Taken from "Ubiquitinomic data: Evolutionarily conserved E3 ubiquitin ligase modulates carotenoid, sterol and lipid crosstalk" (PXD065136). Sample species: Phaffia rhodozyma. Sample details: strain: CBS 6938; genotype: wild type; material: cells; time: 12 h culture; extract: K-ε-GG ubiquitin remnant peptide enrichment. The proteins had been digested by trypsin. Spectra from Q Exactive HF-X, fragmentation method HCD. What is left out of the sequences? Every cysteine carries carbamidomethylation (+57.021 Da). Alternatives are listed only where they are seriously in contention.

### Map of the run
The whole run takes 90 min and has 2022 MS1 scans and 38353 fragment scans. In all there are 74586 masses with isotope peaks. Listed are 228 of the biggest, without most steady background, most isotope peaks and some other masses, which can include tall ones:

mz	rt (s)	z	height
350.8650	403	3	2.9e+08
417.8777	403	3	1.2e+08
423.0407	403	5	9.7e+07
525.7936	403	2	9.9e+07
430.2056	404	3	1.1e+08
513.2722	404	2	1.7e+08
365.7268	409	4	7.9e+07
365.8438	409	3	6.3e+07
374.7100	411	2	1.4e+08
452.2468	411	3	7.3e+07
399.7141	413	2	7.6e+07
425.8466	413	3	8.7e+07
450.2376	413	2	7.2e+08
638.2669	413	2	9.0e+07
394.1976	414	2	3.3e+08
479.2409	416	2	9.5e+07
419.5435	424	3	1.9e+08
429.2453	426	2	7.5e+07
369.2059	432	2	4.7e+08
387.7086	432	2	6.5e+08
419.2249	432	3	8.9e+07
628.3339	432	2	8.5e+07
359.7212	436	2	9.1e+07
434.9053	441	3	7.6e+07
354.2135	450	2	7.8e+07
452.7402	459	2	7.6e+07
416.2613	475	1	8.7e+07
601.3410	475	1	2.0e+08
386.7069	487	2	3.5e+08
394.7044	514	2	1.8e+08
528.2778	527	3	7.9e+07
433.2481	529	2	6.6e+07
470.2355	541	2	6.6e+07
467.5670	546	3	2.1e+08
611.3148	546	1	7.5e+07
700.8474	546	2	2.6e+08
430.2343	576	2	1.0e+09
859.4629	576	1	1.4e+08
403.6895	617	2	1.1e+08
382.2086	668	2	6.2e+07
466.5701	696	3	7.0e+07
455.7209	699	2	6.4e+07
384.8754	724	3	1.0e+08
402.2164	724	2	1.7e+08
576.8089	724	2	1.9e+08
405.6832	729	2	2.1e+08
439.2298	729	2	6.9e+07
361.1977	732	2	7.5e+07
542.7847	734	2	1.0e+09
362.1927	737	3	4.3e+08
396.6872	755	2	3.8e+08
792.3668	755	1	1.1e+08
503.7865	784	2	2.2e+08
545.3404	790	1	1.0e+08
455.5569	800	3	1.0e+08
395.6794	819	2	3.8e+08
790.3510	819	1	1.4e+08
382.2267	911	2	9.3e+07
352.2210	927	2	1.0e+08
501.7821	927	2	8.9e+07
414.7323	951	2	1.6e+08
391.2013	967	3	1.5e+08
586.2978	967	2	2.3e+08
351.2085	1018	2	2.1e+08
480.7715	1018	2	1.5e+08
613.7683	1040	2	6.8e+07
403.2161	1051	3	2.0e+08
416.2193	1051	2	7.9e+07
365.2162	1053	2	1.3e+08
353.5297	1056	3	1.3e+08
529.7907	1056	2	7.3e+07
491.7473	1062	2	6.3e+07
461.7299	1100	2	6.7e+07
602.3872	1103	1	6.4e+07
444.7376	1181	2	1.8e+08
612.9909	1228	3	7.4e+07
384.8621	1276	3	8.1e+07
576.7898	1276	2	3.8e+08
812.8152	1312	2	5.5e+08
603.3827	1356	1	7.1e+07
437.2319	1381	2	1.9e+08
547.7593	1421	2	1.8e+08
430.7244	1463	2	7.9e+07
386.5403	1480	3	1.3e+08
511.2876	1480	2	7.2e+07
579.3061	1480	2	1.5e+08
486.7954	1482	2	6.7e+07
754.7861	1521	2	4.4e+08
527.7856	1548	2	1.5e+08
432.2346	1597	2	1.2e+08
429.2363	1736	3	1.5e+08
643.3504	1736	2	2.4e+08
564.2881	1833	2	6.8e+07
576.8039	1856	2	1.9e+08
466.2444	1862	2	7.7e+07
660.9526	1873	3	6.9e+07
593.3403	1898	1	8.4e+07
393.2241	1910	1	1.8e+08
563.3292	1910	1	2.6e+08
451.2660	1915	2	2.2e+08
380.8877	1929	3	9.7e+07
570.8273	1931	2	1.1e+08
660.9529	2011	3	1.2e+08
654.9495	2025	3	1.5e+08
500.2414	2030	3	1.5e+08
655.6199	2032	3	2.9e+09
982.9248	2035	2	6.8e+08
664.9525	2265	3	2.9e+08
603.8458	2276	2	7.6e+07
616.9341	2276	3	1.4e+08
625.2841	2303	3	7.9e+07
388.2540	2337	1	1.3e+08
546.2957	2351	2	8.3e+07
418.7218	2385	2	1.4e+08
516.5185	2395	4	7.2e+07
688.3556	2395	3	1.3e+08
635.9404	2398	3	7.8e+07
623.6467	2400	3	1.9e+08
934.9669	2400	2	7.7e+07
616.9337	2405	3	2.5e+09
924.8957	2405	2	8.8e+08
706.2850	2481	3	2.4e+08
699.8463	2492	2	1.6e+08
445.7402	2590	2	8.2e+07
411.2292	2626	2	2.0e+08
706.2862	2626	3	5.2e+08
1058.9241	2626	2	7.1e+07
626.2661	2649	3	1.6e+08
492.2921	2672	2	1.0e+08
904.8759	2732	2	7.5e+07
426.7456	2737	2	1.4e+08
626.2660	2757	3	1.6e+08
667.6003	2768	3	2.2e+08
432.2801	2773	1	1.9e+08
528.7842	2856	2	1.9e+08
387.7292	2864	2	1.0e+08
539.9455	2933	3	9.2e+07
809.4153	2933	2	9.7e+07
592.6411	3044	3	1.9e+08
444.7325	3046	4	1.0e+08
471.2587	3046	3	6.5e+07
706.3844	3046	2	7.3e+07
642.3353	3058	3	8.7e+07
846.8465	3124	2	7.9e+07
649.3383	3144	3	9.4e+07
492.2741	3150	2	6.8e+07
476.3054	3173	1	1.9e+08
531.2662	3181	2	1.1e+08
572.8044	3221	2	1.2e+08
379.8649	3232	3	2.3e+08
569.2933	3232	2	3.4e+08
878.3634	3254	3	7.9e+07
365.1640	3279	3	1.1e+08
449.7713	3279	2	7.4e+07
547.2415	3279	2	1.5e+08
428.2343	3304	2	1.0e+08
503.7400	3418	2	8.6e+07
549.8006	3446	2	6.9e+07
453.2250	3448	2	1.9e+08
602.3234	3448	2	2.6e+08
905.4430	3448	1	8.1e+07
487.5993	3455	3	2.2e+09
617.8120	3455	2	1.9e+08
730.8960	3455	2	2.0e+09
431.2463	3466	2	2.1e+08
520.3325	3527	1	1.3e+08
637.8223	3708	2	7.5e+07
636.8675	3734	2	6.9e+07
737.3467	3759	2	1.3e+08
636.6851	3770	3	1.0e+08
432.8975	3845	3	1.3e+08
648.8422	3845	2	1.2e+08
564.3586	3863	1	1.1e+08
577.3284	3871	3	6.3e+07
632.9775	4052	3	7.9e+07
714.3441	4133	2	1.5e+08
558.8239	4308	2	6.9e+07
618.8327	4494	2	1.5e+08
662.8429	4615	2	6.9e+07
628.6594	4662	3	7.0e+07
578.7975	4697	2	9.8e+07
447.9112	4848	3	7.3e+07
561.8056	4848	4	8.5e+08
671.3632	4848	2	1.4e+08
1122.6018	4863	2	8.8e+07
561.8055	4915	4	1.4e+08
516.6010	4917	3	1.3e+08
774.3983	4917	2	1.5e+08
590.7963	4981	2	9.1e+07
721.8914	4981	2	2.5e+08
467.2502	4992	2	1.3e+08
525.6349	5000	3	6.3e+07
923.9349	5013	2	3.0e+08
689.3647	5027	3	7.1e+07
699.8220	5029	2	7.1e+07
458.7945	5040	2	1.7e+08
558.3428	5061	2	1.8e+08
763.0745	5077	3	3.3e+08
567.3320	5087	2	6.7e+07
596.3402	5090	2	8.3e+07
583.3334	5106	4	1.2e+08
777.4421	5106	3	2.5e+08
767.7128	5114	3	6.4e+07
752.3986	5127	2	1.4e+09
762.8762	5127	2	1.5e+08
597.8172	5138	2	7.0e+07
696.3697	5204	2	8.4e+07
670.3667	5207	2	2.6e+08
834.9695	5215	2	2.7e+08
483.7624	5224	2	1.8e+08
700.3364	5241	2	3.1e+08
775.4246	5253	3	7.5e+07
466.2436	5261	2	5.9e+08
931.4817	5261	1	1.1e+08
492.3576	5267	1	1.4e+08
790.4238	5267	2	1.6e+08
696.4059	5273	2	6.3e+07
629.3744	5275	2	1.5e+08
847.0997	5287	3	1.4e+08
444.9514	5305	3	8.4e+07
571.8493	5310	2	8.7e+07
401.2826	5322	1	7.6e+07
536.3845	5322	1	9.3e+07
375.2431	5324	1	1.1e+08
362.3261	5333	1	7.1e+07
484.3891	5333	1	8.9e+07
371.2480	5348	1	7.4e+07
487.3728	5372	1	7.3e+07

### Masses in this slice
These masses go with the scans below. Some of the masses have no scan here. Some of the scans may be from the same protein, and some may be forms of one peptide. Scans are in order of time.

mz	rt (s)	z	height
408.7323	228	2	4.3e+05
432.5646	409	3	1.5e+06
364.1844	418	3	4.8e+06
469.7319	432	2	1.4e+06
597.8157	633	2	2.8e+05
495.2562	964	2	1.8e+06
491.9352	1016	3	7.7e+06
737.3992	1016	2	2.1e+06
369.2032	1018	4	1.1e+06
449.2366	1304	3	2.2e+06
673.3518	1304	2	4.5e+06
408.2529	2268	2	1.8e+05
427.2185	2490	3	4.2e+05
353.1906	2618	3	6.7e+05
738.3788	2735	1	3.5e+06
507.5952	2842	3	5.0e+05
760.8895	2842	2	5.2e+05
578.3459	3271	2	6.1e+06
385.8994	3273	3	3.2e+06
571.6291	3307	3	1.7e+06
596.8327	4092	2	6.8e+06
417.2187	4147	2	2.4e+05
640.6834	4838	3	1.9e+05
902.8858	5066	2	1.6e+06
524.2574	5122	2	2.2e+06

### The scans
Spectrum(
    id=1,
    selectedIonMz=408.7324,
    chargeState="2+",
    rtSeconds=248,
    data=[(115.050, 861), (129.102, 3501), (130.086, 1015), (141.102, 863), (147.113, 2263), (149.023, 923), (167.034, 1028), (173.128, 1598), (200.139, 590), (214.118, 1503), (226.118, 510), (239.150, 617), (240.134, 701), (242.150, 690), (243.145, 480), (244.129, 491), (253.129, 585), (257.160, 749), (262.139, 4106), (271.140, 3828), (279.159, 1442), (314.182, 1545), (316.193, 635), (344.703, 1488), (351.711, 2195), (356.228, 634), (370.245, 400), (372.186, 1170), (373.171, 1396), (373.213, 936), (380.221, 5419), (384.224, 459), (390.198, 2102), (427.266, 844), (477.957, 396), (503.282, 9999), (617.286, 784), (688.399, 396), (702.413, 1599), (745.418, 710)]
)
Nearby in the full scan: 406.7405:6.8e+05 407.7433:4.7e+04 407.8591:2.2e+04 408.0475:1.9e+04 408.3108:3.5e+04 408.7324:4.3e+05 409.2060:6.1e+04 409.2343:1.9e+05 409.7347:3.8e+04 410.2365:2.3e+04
Best candidate: QGKLQDK
Assignment confidence: 99%
Protein: SMAD/FHA domain (A0A0F7SRP3, Phaffia rhodozyma)
Fragment annotation: 147.113 = y1, 262.139 = y2, 390.198 = y3, 503.282 = y4, 316.193 = y5++, 688.399 = y6, 344.703 = y6++, 314.182 = b3, 427.266 = b4, 129.102 = y1-H2O, 130.086 = y1-NH3, 244.129 = y2-H2O, 372.186 = y3-H2O, 373.171 = y3-NH3, 242.150 = LQ internal, 370.245 = KLQ internal

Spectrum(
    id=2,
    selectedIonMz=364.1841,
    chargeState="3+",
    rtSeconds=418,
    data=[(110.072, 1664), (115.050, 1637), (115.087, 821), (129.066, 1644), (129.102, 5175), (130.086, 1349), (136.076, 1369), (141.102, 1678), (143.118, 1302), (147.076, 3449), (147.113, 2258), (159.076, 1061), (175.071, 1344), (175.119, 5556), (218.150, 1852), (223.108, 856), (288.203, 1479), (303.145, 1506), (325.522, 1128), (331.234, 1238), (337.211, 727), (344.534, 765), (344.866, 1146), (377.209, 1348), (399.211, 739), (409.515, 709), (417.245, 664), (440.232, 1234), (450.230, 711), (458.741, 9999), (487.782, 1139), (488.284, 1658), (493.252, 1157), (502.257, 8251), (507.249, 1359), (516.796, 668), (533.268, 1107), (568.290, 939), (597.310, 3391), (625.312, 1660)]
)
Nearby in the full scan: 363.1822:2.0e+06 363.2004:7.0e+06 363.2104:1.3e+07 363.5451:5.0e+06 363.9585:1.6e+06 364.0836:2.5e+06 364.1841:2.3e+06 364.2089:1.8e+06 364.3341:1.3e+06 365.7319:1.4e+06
Best candidate: SSYRPTSHR
Assignment confidence: 99%
Protein: NADPH oxidase (A0A0F7SR79, Phaffia rhodozyma)
Fragment annotation: 175.119 = y1, 399.211 = y3, 597.310 = y5, 377.209 = y6++, 458.741 = y7++, 502.257 = y8++, 175.071 = b2, 450.230 = y7-NH3++, 493.252 = y8-H2O++, 147.076 = a2, 110.072 = H immonium, 136.076 = Y immonium

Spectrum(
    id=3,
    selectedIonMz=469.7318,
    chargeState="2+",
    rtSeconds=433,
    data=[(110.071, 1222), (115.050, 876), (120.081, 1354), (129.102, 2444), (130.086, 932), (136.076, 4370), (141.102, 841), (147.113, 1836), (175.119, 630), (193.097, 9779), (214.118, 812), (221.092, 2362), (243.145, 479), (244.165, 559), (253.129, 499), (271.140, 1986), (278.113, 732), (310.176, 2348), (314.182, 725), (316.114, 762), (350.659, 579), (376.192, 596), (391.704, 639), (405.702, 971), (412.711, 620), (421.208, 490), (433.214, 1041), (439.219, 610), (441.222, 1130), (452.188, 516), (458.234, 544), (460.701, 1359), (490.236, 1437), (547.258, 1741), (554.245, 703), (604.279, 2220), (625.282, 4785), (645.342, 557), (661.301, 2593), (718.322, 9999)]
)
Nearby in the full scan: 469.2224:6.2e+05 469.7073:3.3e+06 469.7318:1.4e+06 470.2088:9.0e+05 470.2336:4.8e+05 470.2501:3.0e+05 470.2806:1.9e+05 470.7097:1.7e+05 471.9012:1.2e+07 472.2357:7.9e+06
Best candidate: AK(gg)ADEYK
Assignment confidence: 99%
Protein: NADPH oxidase (A0A0F7SR79, Phaffia rhodozyma)
Fragment annotation: 147.113 = y1, 310.176 = y2, 439.219 = y3, 554.245 = y4, 625.282 = y5, 314.182 = b2, 129.102 = y1-H2O, 130.086 = y1-NH3, 421.208 = y3-H2O, 316.114 = ADE internal, 136.076 = Y immonium
Further peaks fit a co-eluting peptide: GYGGGGGGGGSR/2 at m/z 469.71, with 175.119 = y1, 221.092 = b2, 278.113 = b3, 376.192 = y4, 433.214 = y5, 490.236 = y6, 547.258 = y7, 604.279 = y8, 661.301 = y9, 718.322 = y10

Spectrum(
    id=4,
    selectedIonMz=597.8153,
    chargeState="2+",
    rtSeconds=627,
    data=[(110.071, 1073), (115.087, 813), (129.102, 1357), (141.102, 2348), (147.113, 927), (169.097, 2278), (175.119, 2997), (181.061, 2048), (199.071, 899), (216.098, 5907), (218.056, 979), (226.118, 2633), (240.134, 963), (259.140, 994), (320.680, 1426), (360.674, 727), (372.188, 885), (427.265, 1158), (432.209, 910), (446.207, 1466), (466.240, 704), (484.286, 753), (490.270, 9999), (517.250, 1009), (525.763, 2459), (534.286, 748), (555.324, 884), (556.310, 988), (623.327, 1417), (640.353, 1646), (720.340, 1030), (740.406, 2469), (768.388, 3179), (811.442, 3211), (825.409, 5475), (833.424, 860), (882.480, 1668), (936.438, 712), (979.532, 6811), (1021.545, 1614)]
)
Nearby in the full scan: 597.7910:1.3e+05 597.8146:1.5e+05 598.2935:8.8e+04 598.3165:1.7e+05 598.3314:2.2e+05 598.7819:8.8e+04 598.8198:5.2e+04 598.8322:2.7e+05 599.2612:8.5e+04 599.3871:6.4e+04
Best candidate: SQPAAGQASHIK
Assignment confidence: 99%
Protein: NADPH oxidase (A0A0F7SR79, Phaffia rhodozyma)
Fragment annotation: 147.113 = y1, 484.286 = y4, 555.324 = y5, 740.406 = y7, 811.442 = y8, 882.480 = y9, 979.532 = y10, 490.270 = y10++, 216.098 = b2, 129.102 = y1-H2O, 199.071 = b2-NH3, 141.102 = PA-CO internal, 169.097 = PA internal, 226.118 = QP internal, 240.134 = PAA internal, 110.071 = H immonium

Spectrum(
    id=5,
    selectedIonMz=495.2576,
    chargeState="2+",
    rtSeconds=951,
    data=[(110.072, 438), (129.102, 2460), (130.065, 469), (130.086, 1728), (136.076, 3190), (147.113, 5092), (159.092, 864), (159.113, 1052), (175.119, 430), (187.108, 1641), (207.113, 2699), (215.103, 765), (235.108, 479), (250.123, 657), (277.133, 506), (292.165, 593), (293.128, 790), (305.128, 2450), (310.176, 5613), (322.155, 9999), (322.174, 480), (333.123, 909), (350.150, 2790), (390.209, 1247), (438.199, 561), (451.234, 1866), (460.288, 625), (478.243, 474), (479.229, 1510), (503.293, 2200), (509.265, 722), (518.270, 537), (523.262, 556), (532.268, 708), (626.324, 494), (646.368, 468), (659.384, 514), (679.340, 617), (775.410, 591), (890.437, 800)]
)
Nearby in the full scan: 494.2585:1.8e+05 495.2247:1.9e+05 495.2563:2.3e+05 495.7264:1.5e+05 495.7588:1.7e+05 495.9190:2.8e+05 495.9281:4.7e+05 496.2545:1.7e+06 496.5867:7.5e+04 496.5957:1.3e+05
Best candidate: VDEWK(gg)AK
Assignment confidence: 99%
Protein: NADPH oxidase (A0A0F7SR79, Phaffia rhodozyma)
Fragment annotation: 147.113 = y1, 460.288 = y3, 646.368 = y4, 775.410 = y5, 890.437 = y6, 215.103 = b2, 129.102 = y1-H2O, 130.086 = y1-NH3, 187.108 = a2, 159.092 = W immonium

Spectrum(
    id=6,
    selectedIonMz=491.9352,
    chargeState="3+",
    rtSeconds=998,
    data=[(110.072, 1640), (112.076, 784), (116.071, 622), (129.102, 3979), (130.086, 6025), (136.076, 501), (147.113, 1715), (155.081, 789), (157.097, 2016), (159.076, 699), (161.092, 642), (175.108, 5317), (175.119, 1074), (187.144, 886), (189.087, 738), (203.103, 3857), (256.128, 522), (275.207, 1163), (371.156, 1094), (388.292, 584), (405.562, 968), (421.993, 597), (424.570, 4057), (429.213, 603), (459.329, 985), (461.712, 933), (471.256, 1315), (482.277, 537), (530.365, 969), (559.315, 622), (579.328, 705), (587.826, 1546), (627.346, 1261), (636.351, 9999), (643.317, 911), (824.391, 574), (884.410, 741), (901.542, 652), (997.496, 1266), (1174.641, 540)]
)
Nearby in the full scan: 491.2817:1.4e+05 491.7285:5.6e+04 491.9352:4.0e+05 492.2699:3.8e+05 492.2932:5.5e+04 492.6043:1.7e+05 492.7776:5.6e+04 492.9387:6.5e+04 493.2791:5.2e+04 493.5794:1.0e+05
Best candidate: TTPGTDEK(gg)AALKK
Assignment confidence: 99%
Protein: 1,4-benzoquinone reductase-like (A0A0F7SJW2, Phaffia rhodozyma)
Fragment annotation: 147.113 = y1, 275.207 = y2, 388.292 = y3, 459.329 = y4, 530.365 = y5, 901.542 = y7, 559.315 = y9++, 1174.641 = y10, 587.826 = y10++, 636.351 = y11++, 424.570 = y11+++, 203.103 = b2, 129.102 = y1-H2O, 130.086 = y1-NH3, 627.346 = y11-H2O++, 175.108 = a2, 155.081 = PG internal, 159.076 = GT internal, 256.128 = TPG internal, 371.156 = PGTD internal

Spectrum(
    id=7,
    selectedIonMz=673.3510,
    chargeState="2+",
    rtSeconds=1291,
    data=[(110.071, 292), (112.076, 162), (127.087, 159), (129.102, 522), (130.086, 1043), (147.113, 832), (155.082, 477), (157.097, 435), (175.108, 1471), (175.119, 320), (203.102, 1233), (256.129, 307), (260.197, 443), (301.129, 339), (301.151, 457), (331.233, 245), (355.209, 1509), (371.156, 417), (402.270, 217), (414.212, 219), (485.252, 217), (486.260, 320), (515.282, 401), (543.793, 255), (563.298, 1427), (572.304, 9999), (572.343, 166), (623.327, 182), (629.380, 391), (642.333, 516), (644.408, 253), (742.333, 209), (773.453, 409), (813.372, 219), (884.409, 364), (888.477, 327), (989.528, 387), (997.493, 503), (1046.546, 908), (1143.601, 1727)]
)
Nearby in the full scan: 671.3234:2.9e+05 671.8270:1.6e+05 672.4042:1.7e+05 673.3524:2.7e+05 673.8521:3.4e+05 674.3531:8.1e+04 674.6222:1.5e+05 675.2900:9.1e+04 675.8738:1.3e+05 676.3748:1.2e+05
Compared with scan 6, the neutral mass is about 128.10 Da lighter. The peaks in common include that scan's b2 and y1. Shifted by that mass: scan 6's y3 to 260.197 (y2 here), y4 to 331.233 (y3 here), y5 to 402.270 (y4 here), y7 to 773.453 (y6 here), y10 to 1046.546 (y9 here).
Best candidate: TTPGTDEK(gg)AALK
Assignment confidence: 99%
Protein: 1,4-benzoquinone reductase-like (A0A0F7SJW2, Phaffia rhodozyma)
Fragment annotation: 147.113 = y1, 260.197 = y2, 331.233 = y3, 402.270 = y4, 644.408 = y5, 773.453 = y6, 888.477 = y7, 989.528 = y8, 1046.546 = y9, 1143.601 = y10, 572.304 = y10++, 203.102 = b2, 129.102 = y1-H2O, 130.086 = y1-NH3, 486.260 = y8-H2O++, 563.298 = y10-H2O++, 175.108 = a2, 127.087 = PG-CO internal, 155.082 = PG internal, 256.129 = TPG internal, 371.156 = PGTD internal, 742.333 = PGTDEK(gg) internal

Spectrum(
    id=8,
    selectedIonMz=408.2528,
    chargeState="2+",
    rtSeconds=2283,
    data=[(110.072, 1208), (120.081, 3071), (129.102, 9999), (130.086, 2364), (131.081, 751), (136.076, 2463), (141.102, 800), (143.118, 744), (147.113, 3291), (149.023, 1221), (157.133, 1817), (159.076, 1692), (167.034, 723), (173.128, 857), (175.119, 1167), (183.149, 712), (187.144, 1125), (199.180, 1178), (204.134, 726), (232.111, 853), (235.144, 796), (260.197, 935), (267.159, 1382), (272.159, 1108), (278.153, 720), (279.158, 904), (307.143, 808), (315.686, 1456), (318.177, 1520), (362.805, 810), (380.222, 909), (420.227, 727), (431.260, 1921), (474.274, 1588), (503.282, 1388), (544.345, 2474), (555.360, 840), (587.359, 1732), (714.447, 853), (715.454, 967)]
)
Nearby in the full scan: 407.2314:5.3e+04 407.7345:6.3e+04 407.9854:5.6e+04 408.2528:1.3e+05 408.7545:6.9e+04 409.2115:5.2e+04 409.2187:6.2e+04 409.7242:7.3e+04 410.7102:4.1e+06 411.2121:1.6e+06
Best candidate: TGLLINGK
Assignment confidence: 99%
Protein: SMAD/FHA domain (A0A0F7SRP3, Phaffia rhodozyma)
Fragment annotation: 147.113 = y1, 204.134 = y2, 318.177 = y3, 431.260 = y4, 544.345 = y5, 714.447 = y7, 159.076 = b2, 272.159 = b3, 129.102 = y1-H2O, 130.086 = y1-NH3, 131.081 = a2

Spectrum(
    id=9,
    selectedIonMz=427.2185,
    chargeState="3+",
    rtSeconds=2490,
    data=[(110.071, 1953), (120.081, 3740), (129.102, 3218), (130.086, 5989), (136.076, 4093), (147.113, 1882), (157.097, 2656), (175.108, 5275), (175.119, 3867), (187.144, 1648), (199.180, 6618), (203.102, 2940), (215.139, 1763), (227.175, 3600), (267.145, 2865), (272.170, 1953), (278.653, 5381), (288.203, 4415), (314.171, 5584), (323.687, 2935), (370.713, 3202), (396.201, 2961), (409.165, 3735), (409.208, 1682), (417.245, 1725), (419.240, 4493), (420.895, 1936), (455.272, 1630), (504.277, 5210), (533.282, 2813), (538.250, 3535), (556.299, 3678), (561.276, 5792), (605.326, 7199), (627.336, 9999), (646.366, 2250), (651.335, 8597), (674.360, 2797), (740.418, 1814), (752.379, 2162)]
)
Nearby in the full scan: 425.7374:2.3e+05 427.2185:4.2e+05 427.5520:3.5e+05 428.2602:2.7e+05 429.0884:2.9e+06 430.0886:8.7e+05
Best candidate: no peptide assigned

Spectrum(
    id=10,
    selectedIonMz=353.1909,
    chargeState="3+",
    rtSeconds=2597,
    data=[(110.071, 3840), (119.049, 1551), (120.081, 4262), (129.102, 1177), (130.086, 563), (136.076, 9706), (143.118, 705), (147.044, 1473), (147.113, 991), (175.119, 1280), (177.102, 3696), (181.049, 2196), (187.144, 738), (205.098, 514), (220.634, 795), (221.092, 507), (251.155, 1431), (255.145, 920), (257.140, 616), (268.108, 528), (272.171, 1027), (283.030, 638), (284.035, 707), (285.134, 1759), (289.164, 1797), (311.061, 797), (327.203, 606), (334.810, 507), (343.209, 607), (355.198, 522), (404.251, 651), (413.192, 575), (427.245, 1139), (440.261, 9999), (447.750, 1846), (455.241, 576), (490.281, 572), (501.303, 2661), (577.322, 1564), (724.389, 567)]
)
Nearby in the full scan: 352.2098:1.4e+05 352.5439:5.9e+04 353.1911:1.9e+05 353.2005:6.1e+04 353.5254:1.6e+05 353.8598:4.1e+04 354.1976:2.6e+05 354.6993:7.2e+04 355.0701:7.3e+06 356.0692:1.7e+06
Best candidate: YGLFHPAPR
Assignment confidence: 99%
Protein: Predicted membrane protein (A0A0F7SG71, Phaffia rhodozyma)
Fragment annotation: 175.119 = y1, 272.171 = y2, 343.209 = y3, 440.261 = y4, 220.634 = y4++, 577.322 = y5, 289.164 = y5++, 724.389 = y6, 447.750 = y8++, 221.092 = b2, 255.145 = y2-NH3, 257.140 = FH-CO internal, 285.134 = FH internal, 455.241 = GLFH internal, 110.071 = H immonium, 120.081 = F immonium, 136.076 = Y immonium

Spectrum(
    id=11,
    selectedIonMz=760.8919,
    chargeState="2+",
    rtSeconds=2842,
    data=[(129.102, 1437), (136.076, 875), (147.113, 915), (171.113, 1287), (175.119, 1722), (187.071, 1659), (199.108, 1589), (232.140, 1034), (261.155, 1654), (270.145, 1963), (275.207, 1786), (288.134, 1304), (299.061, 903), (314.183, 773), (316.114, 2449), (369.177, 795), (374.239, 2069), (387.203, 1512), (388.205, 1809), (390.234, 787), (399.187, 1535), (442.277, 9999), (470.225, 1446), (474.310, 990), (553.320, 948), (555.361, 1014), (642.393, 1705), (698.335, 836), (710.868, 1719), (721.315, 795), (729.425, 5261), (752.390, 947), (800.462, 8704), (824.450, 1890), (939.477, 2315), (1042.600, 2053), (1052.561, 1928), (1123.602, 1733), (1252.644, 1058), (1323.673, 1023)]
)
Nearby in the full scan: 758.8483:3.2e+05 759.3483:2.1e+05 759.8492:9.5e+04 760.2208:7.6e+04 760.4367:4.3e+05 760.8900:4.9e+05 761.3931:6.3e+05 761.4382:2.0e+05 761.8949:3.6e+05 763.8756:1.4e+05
Best candidate: ADEYK(gg)ASSIPLGR
Assignment confidence: 99%
Protein: NADPH oxidase (A0A0F7SR79, Phaffia rhodozyma)
Fragment annotation: 175.119 = y1, 232.140 = y2, 442.277 = y4, 555.361 = y5, 642.393 = y6, 729.425 = y7, 800.462 = y8, 1042.600 = y9, 187.071 = b2, 316.114 = b3, 721.315 = b5, 171.113 = LG internal, 314.183 = K(gg)A internal, 136.076 = Y immonium

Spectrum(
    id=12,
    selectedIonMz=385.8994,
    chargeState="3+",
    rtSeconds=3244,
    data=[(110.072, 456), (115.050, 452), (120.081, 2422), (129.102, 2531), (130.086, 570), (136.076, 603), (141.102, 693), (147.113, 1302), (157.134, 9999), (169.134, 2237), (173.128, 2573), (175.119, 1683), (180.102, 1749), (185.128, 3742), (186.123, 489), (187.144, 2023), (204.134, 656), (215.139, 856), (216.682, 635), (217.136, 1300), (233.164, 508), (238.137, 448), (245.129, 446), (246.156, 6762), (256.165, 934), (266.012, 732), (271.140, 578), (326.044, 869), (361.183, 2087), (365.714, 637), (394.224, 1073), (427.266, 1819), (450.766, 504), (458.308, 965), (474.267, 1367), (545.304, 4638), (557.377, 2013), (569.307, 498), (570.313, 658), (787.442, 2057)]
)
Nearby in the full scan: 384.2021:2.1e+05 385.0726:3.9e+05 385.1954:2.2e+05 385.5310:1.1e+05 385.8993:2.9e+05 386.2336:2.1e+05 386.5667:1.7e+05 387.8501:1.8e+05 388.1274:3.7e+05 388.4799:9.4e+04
Best candidate: ALALK(gg)ALDAR
Assignment confidence: 99%
Protein: Predicted membrane protein (A0A0F7SG71, Phaffia rhodozyma)
Fragment annotation: 175.119 = y1, 246.156 = y2, 361.183 = y3, 474.267 = y4, 545.304 = y5, 787.442 = y6, 394.224 = y6++, 450.766 = y7++, 185.128 = b2, 256.165 = b3, 157.134 = a2, 427.266 = ALK(gg) internal

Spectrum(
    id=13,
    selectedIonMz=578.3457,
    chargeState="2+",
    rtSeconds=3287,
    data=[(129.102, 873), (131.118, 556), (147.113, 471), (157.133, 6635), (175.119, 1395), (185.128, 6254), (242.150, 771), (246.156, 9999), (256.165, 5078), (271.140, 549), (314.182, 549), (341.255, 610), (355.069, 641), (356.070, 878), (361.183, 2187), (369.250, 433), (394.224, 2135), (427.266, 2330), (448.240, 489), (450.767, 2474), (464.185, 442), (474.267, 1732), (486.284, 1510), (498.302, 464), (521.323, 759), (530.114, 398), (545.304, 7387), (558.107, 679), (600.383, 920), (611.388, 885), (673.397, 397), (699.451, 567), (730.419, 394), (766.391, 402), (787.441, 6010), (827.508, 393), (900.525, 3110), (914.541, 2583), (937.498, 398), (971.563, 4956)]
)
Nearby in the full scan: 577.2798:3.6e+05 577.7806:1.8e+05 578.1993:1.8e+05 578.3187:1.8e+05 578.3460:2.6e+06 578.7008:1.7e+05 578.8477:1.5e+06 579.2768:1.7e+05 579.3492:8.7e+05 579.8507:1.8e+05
The same neutral mass as scan 12, in a different charge state. The peaks in common include scan 12's y1, y2, y3, y4, y5, y6, y6++ and y7++.
Best candidate: ALALK(gg)ALDAR
Assignment confidence: 99%
Protein: Predicted membrane protein (A0A0F7SG71, Phaffia rhodozyma)
Fragment annotation: 175.119 = y1, 246.156 = y2, 361.183 = y3, 474.267 = y4, 545.304 = y5, 787.441 = y6, 394.224 = y6++, 900.525 = y7, 450.767 = y7++, 971.563 = y8, 486.284 = y8++, 185.128 = b2, 256.165 = b3, 369.250 = b4, 611.388 = b5, 157.133 = a2, 341.255 = a4, 314.182 = K(gg)A internal, 427.266 = ALK(gg) internal, 498.302 = ALK(gg)A internal

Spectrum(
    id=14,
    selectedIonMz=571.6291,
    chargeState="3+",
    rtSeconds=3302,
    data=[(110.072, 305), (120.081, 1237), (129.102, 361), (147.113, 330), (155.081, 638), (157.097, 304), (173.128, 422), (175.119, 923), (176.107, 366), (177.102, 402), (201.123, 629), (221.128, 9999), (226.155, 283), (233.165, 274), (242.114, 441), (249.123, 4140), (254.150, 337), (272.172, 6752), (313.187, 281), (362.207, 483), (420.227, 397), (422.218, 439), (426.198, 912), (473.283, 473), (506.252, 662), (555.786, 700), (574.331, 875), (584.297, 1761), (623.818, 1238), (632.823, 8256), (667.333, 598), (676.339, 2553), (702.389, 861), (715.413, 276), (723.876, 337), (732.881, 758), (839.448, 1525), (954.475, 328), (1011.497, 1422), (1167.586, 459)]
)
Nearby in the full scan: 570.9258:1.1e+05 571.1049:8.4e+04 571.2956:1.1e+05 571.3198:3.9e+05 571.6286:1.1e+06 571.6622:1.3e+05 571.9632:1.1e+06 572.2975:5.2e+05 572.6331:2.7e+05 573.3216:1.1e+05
Best candidate: TFLSPGVGDHQTGLQR
Assignment confidence: 99%
Protein: NADPH oxidase (A0A0F7SR79, Phaffia rhodozyma)
Fragment annotation: 175.119 = y1, 473.283 = y4, 574.331 = y5, 839.448 = y7, 420.227 = y7++, 954.475 = y8, 555.786 = y10++, 1167.586 = y11, 584.297 = y11++, 632.823 = y12++, 676.339 = y13++, 732.881 = y14++, 249.123 = b2, 362.207 = b3, 702.389 = b7, 1011.497 = b10, 506.252 = b10++, 623.818 = y12-H2O++, 667.333 = y13-H2O++, 723.876 = y14-H2O++, 221.128 = a2, 129.102 = GV-CO internal, 155.081 = PG internal, 157.097 = GV internal, 173.128 = LS-CO internal, 201.123 = LS internal, 242.114 = SPG internal, 254.150 = PGV internal, 426.198 = PGVGD internal, 110.072 = H immonium, 120.081 = F immonium

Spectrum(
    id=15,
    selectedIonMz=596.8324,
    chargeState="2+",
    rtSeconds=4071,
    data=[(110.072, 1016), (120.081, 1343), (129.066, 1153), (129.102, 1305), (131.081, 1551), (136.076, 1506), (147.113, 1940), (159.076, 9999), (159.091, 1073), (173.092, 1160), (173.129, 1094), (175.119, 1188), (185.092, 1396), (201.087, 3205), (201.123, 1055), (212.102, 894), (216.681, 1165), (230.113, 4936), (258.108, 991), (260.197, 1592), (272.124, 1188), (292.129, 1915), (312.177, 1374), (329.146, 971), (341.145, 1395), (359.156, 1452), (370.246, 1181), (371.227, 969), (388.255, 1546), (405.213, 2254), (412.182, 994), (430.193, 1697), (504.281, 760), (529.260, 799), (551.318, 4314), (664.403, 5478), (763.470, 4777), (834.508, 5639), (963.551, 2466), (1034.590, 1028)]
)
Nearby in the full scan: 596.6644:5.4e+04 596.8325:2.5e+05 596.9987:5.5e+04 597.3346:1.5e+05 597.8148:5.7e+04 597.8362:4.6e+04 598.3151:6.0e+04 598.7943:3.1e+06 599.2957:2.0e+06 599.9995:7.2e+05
Best candidate: TGAEAVLYQIK
Assignment confidence: 99%
Protein: 1,4-benzoquinone reductase-like (A0A0F7SJW2, Phaffia rhodozyma)
Fragment annotation: 147.113 = y1, 260.197 = y2, 388.255 = y3, 551.318 = y4, 664.403 = y5, 763.470 = y6, 834.508 = y7, 963.551 = y8, 1034.590 = y9, 159.076 = b2, 230.113 = b3, 359.156 = b4, 430.193 = b5, 529.260 = b6, 129.102 = y1-H2O, 370.246 = y3-H2O, 371.227 = y3-NH3, 212.102 = b3-H2O, 341.145 = b4-H2O, 412.182 = b5-H2O, 131.081 = a2, 129.066 = GA internal, 173.092 = AE-CO internal, 201.087 = AE internal, 258.108 = GAE internal, 272.124 = AEA internal, 292.129 = YQ internal, 329.146 = GAEA internal, 405.213 = LYQ internal, 504.281 = VLYQ internal, 136.076 = Y immonium

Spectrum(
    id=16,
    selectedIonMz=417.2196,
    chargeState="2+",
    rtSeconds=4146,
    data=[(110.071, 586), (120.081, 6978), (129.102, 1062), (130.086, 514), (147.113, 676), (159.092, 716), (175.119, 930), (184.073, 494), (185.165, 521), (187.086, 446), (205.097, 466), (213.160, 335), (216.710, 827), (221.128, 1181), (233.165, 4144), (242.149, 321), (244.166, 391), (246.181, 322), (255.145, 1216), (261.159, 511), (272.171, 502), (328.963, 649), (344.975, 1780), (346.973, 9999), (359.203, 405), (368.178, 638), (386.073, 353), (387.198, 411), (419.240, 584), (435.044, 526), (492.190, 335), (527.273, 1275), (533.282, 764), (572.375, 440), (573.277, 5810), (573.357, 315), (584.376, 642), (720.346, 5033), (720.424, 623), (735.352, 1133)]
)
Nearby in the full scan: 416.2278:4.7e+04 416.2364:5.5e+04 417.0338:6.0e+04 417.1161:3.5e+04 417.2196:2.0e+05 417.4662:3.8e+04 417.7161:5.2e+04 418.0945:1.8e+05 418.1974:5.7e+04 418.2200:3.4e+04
Best candidate: unknown

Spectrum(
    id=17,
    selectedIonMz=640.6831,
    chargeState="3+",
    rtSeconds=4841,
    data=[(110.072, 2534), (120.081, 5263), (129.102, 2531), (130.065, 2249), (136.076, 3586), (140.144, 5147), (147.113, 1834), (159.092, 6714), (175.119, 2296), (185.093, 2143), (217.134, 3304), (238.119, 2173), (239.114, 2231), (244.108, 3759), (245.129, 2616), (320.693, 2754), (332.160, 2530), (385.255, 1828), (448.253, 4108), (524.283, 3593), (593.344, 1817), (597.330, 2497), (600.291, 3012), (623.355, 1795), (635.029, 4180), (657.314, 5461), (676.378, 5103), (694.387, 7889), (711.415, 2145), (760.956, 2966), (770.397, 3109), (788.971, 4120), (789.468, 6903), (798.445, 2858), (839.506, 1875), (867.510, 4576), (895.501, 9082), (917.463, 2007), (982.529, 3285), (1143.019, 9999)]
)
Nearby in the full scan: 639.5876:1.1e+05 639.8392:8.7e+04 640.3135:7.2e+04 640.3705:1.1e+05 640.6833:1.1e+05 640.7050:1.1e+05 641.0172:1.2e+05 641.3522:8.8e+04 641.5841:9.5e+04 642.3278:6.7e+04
Best candidate: HTLLGATPFSPSAPGTPLR
Assignment confidence: 99%
Protein: SMAD/FHA domain (A0A0F7SRP3, Phaffia rhodozyma)
Fragment annotation: 175.119 = y1, 385.255 = y3, 320.693 = y6++, 711.415 = y7, 798.445 = y8, 895.501 = y9, 448.253 = y9++, 982.529 = y10, 239.114 = b2, 593.344 = b6, 694.387 = b7, 623.355 = y6-NH3, 676.378 = b7-H2O, 332.160 = PFS internal, 110.072 = H immonium, 120.081 = F immonium

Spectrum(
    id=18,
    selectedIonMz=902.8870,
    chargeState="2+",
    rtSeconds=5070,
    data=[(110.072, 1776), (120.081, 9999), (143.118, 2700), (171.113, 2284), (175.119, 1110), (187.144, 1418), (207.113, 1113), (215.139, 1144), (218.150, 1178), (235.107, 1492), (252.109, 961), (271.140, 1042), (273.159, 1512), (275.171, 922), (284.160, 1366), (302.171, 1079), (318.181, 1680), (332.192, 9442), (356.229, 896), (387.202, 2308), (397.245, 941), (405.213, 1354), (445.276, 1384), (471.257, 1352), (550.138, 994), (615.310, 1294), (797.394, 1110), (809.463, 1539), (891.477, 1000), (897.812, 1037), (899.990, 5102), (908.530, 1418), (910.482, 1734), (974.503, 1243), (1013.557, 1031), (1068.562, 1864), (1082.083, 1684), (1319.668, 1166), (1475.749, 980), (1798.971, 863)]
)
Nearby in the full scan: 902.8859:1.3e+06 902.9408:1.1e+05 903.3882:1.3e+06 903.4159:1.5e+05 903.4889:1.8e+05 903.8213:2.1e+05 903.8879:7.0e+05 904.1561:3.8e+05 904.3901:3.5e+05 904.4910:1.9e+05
Best candidate: GLFSFCCGGDGSDLK(gg)A
Assignment confidence: 90%
Protein: 1,4-benzoquinone reductase-like (A0A0F7SJW2, Phaffia rhodozyma)
Fragment annotation: 332.192 = y2, 445.276 = y3, 171.113 = b2, 318.181 = b3, 405.213 = b4, 387.202 = b4-H2O, 143.118 = a2, 207.113 = FS-CO internal, 235.107 = FS internal, 356.229 = LK(gg) internal, 471.257 = DLK(gg) internal, 120.081 = F immonium

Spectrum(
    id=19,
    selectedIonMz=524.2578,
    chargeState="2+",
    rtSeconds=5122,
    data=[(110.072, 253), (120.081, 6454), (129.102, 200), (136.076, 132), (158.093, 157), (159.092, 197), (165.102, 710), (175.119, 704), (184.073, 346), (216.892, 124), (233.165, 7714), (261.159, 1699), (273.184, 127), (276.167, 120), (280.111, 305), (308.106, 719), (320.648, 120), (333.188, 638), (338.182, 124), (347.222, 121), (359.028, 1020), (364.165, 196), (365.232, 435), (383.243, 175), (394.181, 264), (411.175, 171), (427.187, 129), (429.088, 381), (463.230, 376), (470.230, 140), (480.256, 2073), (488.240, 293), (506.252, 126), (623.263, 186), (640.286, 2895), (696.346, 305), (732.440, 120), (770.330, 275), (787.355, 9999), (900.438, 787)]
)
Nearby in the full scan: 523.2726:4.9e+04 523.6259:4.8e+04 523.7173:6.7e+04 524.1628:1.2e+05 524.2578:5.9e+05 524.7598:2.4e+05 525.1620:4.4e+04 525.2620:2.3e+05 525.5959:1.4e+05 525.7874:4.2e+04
Best candidate: FIFCFGTR
Assignment confidence: 99%
Protein: 1,4-benzoquinone reductase-like (A0A0F7SJW2, Phaffia rhodozyma)
Fragment annotation: 175.119 = y1, 276.167 = y2, 333.188 = y3, 480.256 = y4, 640.286 = y5, 320.648 = y5++, 787.355 = y6, 394.181 = y6++, 900.438 = y7, 261.159 = b2, 158.093 = y1-NH3, 463.230 = y4-NH3, 623.263 = y5-NH3, 770.330 = y6-NH3, 233.165 = a2, 280.111 = FC-CO internal, 308.106 = FC internal, 120.081 = F immonium

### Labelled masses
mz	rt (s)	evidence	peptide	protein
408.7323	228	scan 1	QGKLQDK	SMAD/FHA domain (A0A0F7SRP3)
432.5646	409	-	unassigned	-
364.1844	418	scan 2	SSYRPTSHR	NADPH oxidase (A0A0F7SR79)
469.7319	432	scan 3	AK(gg)ADEYK	NADPH oxidase (A0A0F7SR79)
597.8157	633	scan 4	SQPAAGQASHIK	NADPH oxidase (A0A0F7SR79)
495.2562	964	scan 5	VDEWK(gg)AK	NADPH oxidase (A0A0F7SR79)
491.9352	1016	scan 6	TTPGTDEK(gg)AALKK	1,4-benzoquinone reductase-like (A0A0F7SJW2)
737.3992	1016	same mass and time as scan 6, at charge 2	TTPGTDEK(gg)AALKK	1,4-benzoquinone reductase-like (A0A0F7SJW2)
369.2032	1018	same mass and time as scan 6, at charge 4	TTPGTDEK(gg)AALKK	1,4-benzoquinone reductase-like (A0A0F7SJW2)
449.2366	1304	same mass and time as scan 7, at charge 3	TTPGTDEK(gg)AALK	1,4-benzoquinone reductase-like (A0A0F7SJW2)
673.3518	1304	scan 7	TTPGTDEK(gg)AALK	1,4-benzoquinone reductase-like (A0A0F7SJW2)
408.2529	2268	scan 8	TGLLINGK	SMAD/FHA domain (A0A0F7SRP3)
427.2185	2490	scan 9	unassigned	-
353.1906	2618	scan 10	YGLFHPAPR	Predicted membrane protein (A0A0F7SG71)
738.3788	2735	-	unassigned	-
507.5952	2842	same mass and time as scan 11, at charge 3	ADEYK(gg)ASSIPLGR	NADPH oxidase (A0A0F7SR79)
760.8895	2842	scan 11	ADEYK(gg)ASSIPLGR	NADPH oxidase (A0A0F7SR79)
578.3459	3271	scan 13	ALALK(gg)ALDAR	Predicted membrane protein (A0A0F7SG71)
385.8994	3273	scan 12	ALALK(gg)ALDAR	Predicted membrane protein (A0A0F7SG71)
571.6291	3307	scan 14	TFLSPGVGDHQTGLQR	NADPH oxidase (A0A0F7SR79)
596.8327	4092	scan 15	TGAEAVLYQIK	1,4-benzoquinone reductase-like (A0A0F7SJW2)
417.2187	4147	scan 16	unassigned	-
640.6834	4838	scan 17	HTLLGATPFSPSAPGTPLR	SMAD/FHA domain (A0A0F7SRP3)
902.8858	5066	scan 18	GLFSFCCGGDGSDLK(gg)A	1,4-benzoquinone reductase-like (A0A0F7SJW2)
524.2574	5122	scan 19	FIFCFGTR	1,4-benzoquinone reductase-like (A0A0F7SJW2)

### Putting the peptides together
- Scans 1, 8 and 17: 3 peptides of SMAD/FHA domain (A0A0F7SRP3, Phaffia rhodozyma). These scans cover residues 81-88, 846-864 and 1039-1045 of its 1395 residues.
- Scans 2, 3, 4, 5, 11 and 14: 6 peptides of NADPH oxidase (A0A0F7SR79, Phaffia rhodozyma). These scans cover residues 243-262, 330-341, 491-506 and 559-567 of its 761 residues.
- Scans 6, 7, 15, 18 and 19: 5 peptides of 1,4-benzoquinone reductase-like (A0A0F7SJW2, Phaffia rhodozyma). These scans cover residues 33-43, 76-83, 379-391 and 398-413 of its 413 residues.
- Scans 10, 12 and 13: 2 peptides of Predicted membrane protein (A0A0F7SG71, Phaffia rhodozyma). These scans cover residues 61-69 and 315-324 of its 374 residues.